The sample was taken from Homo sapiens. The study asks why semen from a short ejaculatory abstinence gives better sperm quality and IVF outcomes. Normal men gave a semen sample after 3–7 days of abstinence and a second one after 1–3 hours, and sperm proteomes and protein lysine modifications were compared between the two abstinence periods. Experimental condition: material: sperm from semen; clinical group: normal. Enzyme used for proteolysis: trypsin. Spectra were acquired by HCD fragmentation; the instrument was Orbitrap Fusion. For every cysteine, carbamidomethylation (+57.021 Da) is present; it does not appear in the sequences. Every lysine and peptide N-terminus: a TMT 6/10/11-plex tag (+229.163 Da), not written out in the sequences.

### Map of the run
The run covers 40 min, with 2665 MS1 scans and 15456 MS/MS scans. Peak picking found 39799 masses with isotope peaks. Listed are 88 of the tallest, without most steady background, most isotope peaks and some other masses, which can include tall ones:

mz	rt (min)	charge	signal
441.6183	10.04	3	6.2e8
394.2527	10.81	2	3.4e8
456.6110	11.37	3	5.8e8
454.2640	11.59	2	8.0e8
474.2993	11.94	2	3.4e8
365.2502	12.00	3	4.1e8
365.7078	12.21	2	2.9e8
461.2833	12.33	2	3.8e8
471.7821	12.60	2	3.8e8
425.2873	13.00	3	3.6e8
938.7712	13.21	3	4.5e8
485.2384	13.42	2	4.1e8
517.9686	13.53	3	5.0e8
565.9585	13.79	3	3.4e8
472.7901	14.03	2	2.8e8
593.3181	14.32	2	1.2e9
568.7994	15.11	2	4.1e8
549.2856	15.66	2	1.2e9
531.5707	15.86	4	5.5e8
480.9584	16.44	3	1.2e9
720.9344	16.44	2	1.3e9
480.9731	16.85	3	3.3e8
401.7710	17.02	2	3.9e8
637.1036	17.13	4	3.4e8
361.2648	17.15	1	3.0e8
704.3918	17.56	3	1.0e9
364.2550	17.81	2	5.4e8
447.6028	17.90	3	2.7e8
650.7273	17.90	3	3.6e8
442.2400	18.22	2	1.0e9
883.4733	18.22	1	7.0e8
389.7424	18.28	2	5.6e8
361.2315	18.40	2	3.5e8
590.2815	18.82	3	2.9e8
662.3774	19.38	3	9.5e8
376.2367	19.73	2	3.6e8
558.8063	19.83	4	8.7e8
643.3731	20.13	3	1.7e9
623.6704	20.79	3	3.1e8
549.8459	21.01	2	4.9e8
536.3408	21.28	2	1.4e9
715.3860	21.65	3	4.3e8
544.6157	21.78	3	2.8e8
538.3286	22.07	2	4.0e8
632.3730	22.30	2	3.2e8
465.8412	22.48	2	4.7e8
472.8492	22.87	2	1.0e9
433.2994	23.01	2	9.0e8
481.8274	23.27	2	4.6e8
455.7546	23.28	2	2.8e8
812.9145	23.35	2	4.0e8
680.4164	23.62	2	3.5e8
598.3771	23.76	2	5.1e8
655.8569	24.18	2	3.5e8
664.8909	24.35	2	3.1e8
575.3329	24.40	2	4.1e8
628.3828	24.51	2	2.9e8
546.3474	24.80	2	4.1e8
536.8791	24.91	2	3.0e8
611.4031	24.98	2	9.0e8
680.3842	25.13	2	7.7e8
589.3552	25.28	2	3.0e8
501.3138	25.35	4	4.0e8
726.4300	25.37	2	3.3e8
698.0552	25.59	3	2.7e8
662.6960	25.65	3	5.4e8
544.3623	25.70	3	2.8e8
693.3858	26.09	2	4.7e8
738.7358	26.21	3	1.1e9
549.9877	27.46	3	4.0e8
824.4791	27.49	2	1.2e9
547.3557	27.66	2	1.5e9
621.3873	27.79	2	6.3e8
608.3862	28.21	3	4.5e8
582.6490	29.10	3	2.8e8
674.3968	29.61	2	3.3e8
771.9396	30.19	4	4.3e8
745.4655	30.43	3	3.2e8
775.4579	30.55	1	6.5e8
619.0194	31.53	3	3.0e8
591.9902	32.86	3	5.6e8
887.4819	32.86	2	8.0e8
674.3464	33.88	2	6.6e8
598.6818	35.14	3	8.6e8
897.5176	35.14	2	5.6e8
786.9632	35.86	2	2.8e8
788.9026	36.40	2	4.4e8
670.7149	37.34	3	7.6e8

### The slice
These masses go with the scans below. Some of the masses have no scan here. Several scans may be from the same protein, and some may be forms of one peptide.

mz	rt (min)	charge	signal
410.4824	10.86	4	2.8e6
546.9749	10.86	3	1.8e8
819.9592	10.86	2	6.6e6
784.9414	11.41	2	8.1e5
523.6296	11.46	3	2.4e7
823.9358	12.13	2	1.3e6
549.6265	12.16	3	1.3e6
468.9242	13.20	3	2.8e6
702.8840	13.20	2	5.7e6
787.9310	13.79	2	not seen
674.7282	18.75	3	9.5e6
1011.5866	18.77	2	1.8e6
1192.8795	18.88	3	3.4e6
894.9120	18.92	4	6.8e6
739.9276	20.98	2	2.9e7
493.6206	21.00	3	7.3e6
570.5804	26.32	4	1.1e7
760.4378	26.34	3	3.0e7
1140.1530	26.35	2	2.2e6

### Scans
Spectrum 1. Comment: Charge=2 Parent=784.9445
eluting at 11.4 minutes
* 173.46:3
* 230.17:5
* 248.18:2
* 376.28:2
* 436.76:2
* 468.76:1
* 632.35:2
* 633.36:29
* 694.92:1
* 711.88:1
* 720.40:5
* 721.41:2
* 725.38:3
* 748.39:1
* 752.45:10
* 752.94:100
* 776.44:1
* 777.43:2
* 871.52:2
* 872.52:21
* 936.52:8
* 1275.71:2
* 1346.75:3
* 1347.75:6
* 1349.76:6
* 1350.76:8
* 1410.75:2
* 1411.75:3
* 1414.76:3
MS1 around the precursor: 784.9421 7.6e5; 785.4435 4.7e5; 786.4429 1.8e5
Peak assignments: 376.28: y1; 633.36: y3; 748.39: y4; 936.52: b4; 468.76: b4++; 872.52: b4-CH4SO; 752.94: p-CH4SO++; 230.17: cleaved tag
Candidate sequences:
  M[Oxidation]KSDPCK - 0.95

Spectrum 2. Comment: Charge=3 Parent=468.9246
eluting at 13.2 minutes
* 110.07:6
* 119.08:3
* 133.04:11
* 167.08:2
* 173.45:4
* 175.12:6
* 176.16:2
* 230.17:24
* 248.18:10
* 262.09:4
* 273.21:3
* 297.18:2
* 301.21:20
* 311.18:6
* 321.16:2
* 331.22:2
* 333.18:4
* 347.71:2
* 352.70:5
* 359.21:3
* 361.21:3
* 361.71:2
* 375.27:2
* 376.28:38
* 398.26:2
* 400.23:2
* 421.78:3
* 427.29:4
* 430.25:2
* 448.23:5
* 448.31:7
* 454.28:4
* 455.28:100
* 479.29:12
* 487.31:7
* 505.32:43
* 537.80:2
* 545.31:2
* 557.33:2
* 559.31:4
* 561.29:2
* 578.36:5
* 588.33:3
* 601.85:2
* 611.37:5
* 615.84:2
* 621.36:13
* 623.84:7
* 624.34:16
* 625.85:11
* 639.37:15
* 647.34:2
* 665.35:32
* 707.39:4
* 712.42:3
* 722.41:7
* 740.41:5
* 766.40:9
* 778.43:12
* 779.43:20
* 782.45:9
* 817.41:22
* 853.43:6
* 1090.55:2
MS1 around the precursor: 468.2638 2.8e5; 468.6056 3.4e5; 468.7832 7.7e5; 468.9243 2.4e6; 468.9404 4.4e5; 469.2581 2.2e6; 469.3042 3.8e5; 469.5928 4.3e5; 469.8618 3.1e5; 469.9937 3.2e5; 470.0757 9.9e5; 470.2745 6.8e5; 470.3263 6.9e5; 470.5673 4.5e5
Peak assignments: 376.28: y1; 505.32: y2; 665.35: y3; 333.18: y3++; 766.40: y4; 853.43: y5; 301.21: b1; 398.26: b2; 455.28: b3; 639.37: b5; 740.41: b6; 487.31: y2-H2O; 647.34: y3-H2O; 621.36: b5-H2O; 722.41: b6-H2O; 273.21: a1; 427.29: a3; 611.37: a5; 712.42: a6; 262.09: internal TC; 133.04: imm. C(cam); 230.17: cleaved tag
Candidate sequences:
  APGPSTCQ[Deamidated]K - 0.99

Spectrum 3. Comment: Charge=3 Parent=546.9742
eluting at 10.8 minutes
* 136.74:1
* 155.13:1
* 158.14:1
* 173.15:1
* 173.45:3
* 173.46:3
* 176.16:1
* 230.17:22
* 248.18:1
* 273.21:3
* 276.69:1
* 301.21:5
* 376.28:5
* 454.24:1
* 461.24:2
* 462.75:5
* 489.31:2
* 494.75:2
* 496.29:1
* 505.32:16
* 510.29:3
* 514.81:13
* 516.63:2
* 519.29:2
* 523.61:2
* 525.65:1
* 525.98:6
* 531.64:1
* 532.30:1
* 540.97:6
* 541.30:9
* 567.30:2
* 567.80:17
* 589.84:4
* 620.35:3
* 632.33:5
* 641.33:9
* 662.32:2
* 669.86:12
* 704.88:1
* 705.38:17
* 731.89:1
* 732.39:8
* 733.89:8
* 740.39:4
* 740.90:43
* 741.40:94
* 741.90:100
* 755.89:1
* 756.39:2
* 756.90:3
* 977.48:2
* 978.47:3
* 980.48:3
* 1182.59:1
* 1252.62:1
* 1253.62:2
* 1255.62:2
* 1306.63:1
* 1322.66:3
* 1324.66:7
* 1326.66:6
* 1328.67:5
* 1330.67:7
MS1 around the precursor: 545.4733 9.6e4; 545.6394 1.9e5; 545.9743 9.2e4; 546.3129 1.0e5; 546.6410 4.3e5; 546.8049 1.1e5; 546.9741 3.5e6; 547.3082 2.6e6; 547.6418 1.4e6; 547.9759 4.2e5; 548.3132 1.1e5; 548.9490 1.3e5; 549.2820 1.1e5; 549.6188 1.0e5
Peak assignments: 376.28: y1; 505.32: y2; 620.35: y3; 489.31: y4++; 589.84: y6++; 669.86: y7++; 301.21: b1; 461.24: b2; 662.32: b4; 510.29: b5++; 567.80: b6++; 632.33: b7++; 273.21: a1; 540.97: p-H2O+++; 541.30: p-NH3+++; 230.17: cleaved tag
Candidate sequences:
  ACSNKDEK - 0.99

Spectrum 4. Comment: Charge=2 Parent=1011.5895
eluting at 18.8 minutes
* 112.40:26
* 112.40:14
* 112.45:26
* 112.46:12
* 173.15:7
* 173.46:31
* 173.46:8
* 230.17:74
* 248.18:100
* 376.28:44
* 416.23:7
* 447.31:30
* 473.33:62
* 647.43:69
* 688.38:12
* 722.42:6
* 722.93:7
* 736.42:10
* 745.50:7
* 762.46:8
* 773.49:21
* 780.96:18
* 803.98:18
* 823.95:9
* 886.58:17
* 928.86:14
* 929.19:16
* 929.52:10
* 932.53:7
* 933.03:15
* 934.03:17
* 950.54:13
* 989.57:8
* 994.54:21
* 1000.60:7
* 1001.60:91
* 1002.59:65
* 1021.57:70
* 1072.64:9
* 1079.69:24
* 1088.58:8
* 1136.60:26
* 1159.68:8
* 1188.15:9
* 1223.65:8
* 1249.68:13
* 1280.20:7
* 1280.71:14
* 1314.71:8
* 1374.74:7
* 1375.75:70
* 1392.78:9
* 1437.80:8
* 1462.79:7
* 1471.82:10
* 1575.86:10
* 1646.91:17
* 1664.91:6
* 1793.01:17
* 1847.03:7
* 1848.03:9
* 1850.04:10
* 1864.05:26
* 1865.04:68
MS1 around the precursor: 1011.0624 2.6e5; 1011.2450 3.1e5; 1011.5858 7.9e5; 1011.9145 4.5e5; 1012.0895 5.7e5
Peak assignments: 376.28: y1; 447.31: y2; 647.43: y4; 762.46: y5; 950.54: y7; 1021.57: y8; 1136.60: y9; 1249.68: y10; 803.98: y11++; 416.23: b2; 773.49: b3; 886.58: b4; 1001.60: b5; 1072.64: b6; 1159.68: b7; 1375.75: b9; 688.38: b9++; 1462.79: b10; 1575.86: b11; 1646.91: b12; 823.95: b12++; 932.53: y7-H2O; 745.50: a3; 1002.59: p-H2O++; 230.17: cleaved tag
Candidate sequences:
  GEKIN[Deamidated]ASTDSLAK - 0.99

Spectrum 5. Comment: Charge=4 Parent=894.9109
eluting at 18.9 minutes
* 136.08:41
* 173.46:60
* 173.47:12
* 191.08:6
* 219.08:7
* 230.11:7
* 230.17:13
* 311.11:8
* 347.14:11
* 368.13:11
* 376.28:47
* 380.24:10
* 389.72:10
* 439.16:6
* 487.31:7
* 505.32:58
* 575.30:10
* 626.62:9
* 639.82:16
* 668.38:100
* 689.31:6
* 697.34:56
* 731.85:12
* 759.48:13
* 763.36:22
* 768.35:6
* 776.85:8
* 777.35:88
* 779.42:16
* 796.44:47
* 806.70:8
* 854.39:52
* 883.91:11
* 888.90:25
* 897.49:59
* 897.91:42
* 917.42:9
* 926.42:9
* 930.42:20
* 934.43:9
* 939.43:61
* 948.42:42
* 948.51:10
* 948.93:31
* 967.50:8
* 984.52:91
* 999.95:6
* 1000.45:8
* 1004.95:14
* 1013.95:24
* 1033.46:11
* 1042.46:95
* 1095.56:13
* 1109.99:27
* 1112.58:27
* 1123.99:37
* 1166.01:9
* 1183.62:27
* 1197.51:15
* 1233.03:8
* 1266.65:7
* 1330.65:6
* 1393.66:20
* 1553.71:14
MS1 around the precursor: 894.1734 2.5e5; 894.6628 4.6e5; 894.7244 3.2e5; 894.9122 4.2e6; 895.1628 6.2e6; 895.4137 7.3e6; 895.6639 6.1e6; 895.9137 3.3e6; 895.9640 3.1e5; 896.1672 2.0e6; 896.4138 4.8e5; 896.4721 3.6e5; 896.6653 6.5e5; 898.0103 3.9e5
Peak assignments: 376.28: y1; 505.32: y2; 668.38: y3; 796.44: y4; 897.49: y5; 984.52: y6; 1112.58: y7; 1183.62: y8; 1330.65: y9; 759.48: b3; 380.24: b3++; 575.30: b6++; 639.82: b7++; 1393.66: b8; 697.34: b8++; 1553.71: b9; 777.35: b9++; 854.39: b11++; 897.91: b12++; 1013.95: b14++; 1042.46: b15++; 1123.99: b16++; 1197.51: b17++; 1233.03: b18++; 487.31: y2-H2O; 779.42: y4-NH3; 389.72: y4-H2O++; 967.50: y6-NH3; 1095.56: y7-NH3; 1266.65: y9-CH4SO; 926.42: y14-H2O++; 768.35: b9-H2O++; 888.90: b12-H2O++; 939.43: b13-H2O++; 1004.95: b14-H2O++; 1033.46: b15-H2O++; 191.08: internal M[Oxidation]A-CO; 219.08: internal M[Oxidation]A; 230.11: internal TQ; 311.11: internal YM[Oxidation]; 347.14: internal M[Oxidation]AQ; 368.13: internal GYM[Oxidation]; 439.16: internal GYM[Oxidation]A; 136.08: imm. Y; 230.17: cleaved tag
Candidate sequences:
  GKDTCEEDCPGSTMGYM[Oxidation]AQSTQYEK - 0.98

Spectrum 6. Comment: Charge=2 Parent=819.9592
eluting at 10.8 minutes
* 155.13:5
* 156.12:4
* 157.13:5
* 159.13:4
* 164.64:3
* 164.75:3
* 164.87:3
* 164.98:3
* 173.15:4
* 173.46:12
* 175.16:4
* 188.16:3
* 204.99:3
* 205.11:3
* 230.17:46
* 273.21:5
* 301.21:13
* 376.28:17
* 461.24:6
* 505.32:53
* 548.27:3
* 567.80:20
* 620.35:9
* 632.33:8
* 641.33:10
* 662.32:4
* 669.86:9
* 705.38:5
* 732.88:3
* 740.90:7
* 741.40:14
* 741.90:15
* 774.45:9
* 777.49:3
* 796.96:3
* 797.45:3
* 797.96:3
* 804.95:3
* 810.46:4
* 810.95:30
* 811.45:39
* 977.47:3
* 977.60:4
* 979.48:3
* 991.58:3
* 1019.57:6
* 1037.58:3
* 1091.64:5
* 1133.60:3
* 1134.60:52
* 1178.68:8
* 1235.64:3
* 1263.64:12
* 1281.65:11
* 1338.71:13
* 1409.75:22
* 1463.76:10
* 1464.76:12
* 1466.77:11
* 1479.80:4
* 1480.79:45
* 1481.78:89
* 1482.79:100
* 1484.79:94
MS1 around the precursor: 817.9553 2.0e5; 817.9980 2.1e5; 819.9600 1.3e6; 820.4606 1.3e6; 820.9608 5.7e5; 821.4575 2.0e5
Same neutral mass as scan 3, in a different charge state and at about the same time. Recurring here: scan 3's b2, b4, b6++, b7++, y1, y2, y3 and y7++.
Peak assignments: 376.28: y1; 505.32: y2; 620.35: y3; 977.60: y4; 1091.64: y5; 1178.68: y6; 1338.71: y7; 669.86: y7++; 301.21: b1; 461.24: b2; 548.27: b3; 662.32: b4; 1019.57: b5; 1134.60: b6; 567.80: b6++; 1263.64: b7; 632.33: b7++; 273.21: a1; 991.58: a5; 1235.64: a7; 810.95: p-H2O++; 811.45: p-NH3++; 230.17: cleaved tag
Candidate sequences:
  ACSNKDEK - 0.99

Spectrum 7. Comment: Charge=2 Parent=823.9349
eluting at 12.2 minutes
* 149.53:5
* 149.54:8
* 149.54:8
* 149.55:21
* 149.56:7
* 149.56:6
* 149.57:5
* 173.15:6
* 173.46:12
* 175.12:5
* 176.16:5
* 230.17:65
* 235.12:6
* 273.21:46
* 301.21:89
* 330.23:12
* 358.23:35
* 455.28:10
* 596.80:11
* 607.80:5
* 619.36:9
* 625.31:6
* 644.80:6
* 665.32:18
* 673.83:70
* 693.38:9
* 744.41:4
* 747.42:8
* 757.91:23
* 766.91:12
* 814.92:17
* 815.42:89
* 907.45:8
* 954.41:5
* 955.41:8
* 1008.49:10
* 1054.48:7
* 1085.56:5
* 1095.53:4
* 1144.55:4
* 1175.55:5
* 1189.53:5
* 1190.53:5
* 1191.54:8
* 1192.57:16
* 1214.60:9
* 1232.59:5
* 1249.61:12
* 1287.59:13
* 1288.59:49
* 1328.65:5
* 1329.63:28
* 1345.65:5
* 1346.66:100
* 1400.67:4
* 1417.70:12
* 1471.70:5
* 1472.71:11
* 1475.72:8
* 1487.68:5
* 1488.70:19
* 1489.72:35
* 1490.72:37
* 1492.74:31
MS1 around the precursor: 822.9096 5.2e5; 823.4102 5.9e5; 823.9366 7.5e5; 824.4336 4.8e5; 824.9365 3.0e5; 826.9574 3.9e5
Relative to scan 2, this peptide measures about 242.10 Da heavier. Recurring here: scan 2's b1 and b3. Moved by the same mass: that scan's y2 to 747.42 (y4 here), y3 to 907.45 (y5 here), y4 to 1008.49 (y6 here), y5 to 1095.53 (y7 here).
Peak assignments: 619.36: y3; 747.42: y4; 907.45: y5; 1008.49: y6; 1095.53: y7; 1192.57: y8; 596.80: y8++; 1249.61: y9; 625.31: y9++; 1346.66: y10; 673.83: y10++; 301.21: b1; 455.28: b3; 693.38: b9++; 757.91: b10++; 1175.55: y8-NH3; 1232.59: y9-NH3; 1328.65: y10-H2O; 1329.63: y10-NH3; 665.32: y10-NH3++; 273.21: a1; 815.42: p-NH3++; 230.17: cleaved tag
Candidate sequences:
  APGPSTCQKEN - 0.99

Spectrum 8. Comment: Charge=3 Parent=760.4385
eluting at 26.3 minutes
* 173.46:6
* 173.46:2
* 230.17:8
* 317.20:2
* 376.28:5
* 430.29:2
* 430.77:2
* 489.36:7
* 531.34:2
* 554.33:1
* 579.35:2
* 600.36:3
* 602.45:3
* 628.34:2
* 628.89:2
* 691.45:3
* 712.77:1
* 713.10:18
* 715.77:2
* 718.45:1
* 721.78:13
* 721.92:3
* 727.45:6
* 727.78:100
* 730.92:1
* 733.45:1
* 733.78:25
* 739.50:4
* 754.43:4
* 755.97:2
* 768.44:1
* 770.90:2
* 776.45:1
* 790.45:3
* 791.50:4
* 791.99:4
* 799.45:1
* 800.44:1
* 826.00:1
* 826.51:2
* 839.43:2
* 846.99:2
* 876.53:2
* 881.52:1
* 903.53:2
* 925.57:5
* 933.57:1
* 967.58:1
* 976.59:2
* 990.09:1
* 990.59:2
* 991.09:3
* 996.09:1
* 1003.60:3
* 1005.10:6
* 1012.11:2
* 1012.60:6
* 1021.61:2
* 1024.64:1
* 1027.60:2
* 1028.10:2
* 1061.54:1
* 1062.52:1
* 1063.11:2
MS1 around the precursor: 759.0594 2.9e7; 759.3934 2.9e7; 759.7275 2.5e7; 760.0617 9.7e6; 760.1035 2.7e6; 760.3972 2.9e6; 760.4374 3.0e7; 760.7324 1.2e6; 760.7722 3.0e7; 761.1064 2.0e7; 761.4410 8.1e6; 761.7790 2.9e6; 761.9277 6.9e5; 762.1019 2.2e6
Peak assignments: 376.28: y1; 489.36: y2; 602.45: y3; 739.50: y4; 925.57: y6; 1024.64: y7; 691.45: y8++; 755.97: y9++; 317.20: b1; 430.29: b2; 531.34: b3; 628.34: b7++; 770.90: b10++; 839.43: b11++; 826.00: y11-H3PO4++; 876.53: y12-H3PO4++; 600.36: b4-H3PO4; 800.44: b6-H3PO4; 579.35: b7-H3PO4++; 628.89: b8-H3PO4++; 721.92: b10-H3PO4++; 790.45: b11-H3PO4++; 846.99: b12-H3PO4++; 903.53: b13-H3PO4++; 727.78: p-H3PO4+++; 754.43: p-H2O+++; 230.17: cleaved tag; 826.51: y11-H3PO4++ 13C
Candidate sequences:
  SLTS[Phospho]AEKVGEHILK - 0.98

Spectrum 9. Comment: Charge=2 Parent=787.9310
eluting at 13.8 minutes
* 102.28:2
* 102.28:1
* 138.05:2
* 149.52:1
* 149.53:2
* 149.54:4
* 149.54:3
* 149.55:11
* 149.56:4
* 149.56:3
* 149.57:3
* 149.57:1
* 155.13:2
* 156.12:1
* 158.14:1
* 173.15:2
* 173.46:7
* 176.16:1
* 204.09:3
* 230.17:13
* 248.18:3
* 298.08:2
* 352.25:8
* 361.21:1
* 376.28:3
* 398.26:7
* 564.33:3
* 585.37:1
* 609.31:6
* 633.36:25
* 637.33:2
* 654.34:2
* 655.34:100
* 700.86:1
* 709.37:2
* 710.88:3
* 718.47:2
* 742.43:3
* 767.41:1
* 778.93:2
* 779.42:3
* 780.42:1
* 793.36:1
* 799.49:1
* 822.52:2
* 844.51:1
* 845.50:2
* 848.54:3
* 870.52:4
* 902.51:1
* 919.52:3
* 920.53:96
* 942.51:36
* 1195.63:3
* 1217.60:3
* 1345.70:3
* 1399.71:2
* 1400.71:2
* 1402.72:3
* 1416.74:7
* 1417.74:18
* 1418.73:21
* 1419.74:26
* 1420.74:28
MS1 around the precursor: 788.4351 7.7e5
Peak assignments: none made
Candidate sequences: not identified

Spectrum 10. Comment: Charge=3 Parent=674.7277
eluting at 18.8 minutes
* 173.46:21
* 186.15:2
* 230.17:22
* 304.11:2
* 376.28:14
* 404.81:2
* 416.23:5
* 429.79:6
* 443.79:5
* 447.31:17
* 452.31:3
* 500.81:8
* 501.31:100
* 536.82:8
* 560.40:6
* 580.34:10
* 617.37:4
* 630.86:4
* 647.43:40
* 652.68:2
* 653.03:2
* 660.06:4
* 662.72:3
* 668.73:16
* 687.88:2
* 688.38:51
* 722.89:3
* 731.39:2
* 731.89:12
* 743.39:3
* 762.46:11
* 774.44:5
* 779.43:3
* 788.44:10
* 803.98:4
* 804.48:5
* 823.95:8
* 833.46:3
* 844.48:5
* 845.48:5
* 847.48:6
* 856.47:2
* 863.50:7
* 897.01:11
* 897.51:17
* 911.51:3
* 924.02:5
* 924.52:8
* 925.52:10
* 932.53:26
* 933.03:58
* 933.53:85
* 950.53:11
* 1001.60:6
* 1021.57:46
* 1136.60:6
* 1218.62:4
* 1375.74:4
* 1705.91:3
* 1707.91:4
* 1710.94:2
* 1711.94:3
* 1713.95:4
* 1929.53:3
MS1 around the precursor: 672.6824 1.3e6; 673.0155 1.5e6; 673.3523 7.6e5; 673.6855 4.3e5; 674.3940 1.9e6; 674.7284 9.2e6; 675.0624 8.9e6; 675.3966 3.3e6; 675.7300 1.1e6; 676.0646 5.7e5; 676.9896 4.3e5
The same neutral mass as scan 4, in a different charge state and at about the same time. Recurring here: scan 4's y1, y2, y4, y5, y7, y8, y9 and y11++.
Peak assignments: 376.28: y1; 447.31: y2; 560.40: y3; 647.43: y4; 762.46: y5; 863.50: y6; 950.53: y7; 1021.57: y8; 1136.60: y9; 803.98: y11++; 416.23: b2; 443.79: b4++; 1001.60: b5; 501.31: b5++; 536.82: b6++; 580.34: b7++; 630.86: b8++; 1375.74: b9; 688.38: b9++; 731.89: b10++; 788.44: b11++; 823.95: b12++; 932.53: y7-H2O; 722.89: b10-H2O++; 779.43: b11-H2O++; 668.73: p-H2O+++; 304.11: internal STD; 230.17: cleaved tag; 804.48: y11++ 13C
Candidate sequences:
  GEKIN[Deamidated]ASTDSLAK - 0.99

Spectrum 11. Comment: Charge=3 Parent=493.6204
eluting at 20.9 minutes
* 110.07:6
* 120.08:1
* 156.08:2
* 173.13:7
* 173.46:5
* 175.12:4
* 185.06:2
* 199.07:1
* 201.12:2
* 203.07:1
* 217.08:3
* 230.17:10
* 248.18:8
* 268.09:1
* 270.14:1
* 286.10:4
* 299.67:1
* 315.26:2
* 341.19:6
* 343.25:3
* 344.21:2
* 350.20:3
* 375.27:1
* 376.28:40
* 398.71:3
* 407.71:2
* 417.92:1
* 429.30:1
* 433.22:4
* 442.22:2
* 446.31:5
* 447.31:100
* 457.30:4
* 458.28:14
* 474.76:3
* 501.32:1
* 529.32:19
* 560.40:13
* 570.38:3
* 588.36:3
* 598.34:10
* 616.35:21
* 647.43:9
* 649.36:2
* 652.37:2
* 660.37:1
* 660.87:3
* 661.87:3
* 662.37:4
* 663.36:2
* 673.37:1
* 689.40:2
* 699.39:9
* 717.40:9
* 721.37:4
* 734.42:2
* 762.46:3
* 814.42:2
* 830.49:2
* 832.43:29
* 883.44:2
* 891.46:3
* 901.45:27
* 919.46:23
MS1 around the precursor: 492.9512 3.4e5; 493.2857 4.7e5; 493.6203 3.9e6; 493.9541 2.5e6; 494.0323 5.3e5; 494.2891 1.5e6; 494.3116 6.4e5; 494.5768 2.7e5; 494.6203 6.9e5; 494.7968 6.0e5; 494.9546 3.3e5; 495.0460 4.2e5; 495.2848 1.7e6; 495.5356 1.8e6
Against scan 10, the neutral mass is about 543.32 Da lighter. The peaks in common include that scan's y1, y2, y3, y4 and y5. Moved by the same mass: scan 10's b5 to 458.28 (b2 here), b9 to 832.43 (b6 here).
Peak assignments: 376.28: y1; 447.31: y2; 560.40: y3; 647.43: y4; 762.46: y5; 343.25: b1; 458.28: b2; 529.32: b3; 616.35: b4; 717.40: b5; 832.43: b6; 919.46: b7; 429.30: y2-H2O; 598.34: b4-H2O; 699.39: b5-H2O; 814.42: b6-H2O; 901.45: b7-H2O; 315.26: a1; 501.32: a3; 588.36: a4; 689.40: a5; 891.46: a7; 173.13: internal SL-CO; 185.06: internal DS-H2O; 199.07: internal TD-H2O; 201.12: internal SL; 203.07: internal DS; 217.08: internal TD; 230.17: cleaved tag
Candidate sequences:
  IN[Deamidated]ASTDSLAK - 0.99

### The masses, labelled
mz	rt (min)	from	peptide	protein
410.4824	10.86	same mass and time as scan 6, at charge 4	ACSNKDEK	AKAP4
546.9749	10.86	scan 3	ACSNKDEK	AKAP4
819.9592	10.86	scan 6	ACSNKDEK	AKAP4
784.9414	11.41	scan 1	M[Oxidation]KSDPCK	AKAP4
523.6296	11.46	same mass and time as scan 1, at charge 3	M[Oxidation]KSDPCK	AKAP4
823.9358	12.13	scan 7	APGPSTCQKEN	AKAP4
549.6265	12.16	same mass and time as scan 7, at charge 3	APGPSTCQKEN	AKAP4
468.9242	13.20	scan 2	APGPSTCQ[Deamidated]K	AKAP4
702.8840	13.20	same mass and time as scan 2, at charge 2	APGPSTCQ[Deamidated]K	AKAP4
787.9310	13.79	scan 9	unknown	-
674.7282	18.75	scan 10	GEKIN[Deamidated]ASTDSLAK	AKAP4
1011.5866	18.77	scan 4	GEKIN[Deamidated]ASTDSLAK	AKAP4
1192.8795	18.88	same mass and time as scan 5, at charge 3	GKDTCEEDCPGSTMGYM[Oxidation]AQSTQYEK	AKAP4
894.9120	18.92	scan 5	GKDTCEEDCPGSTMGYM[Oxidation]AQSTQYEK	AKAP4
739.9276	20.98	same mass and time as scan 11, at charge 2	IN[Deamidated]ASTDSLAK	AKAP4
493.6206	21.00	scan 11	IN[Deamidated]ASTDSLAK	AKAP4
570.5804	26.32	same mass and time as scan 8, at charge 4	SLTS[Phospho]AEKVGEHILK	AKAP4
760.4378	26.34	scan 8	SLTS[Phospho]AEKVGEHILK	AKAP4
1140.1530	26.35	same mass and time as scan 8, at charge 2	SLTS[Phospho]AEKVGEHILK	AKAP4

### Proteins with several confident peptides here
- Scans 1, 2, 3, 4, 5, 6, 7, 8, 10 and 11: 8 peptides of A-kinase anchor protein 4 (AKAP4, Q5JQC9). These scans cover residues 482-502, 522-542, 562-586 and 606-616 of its 854 residues.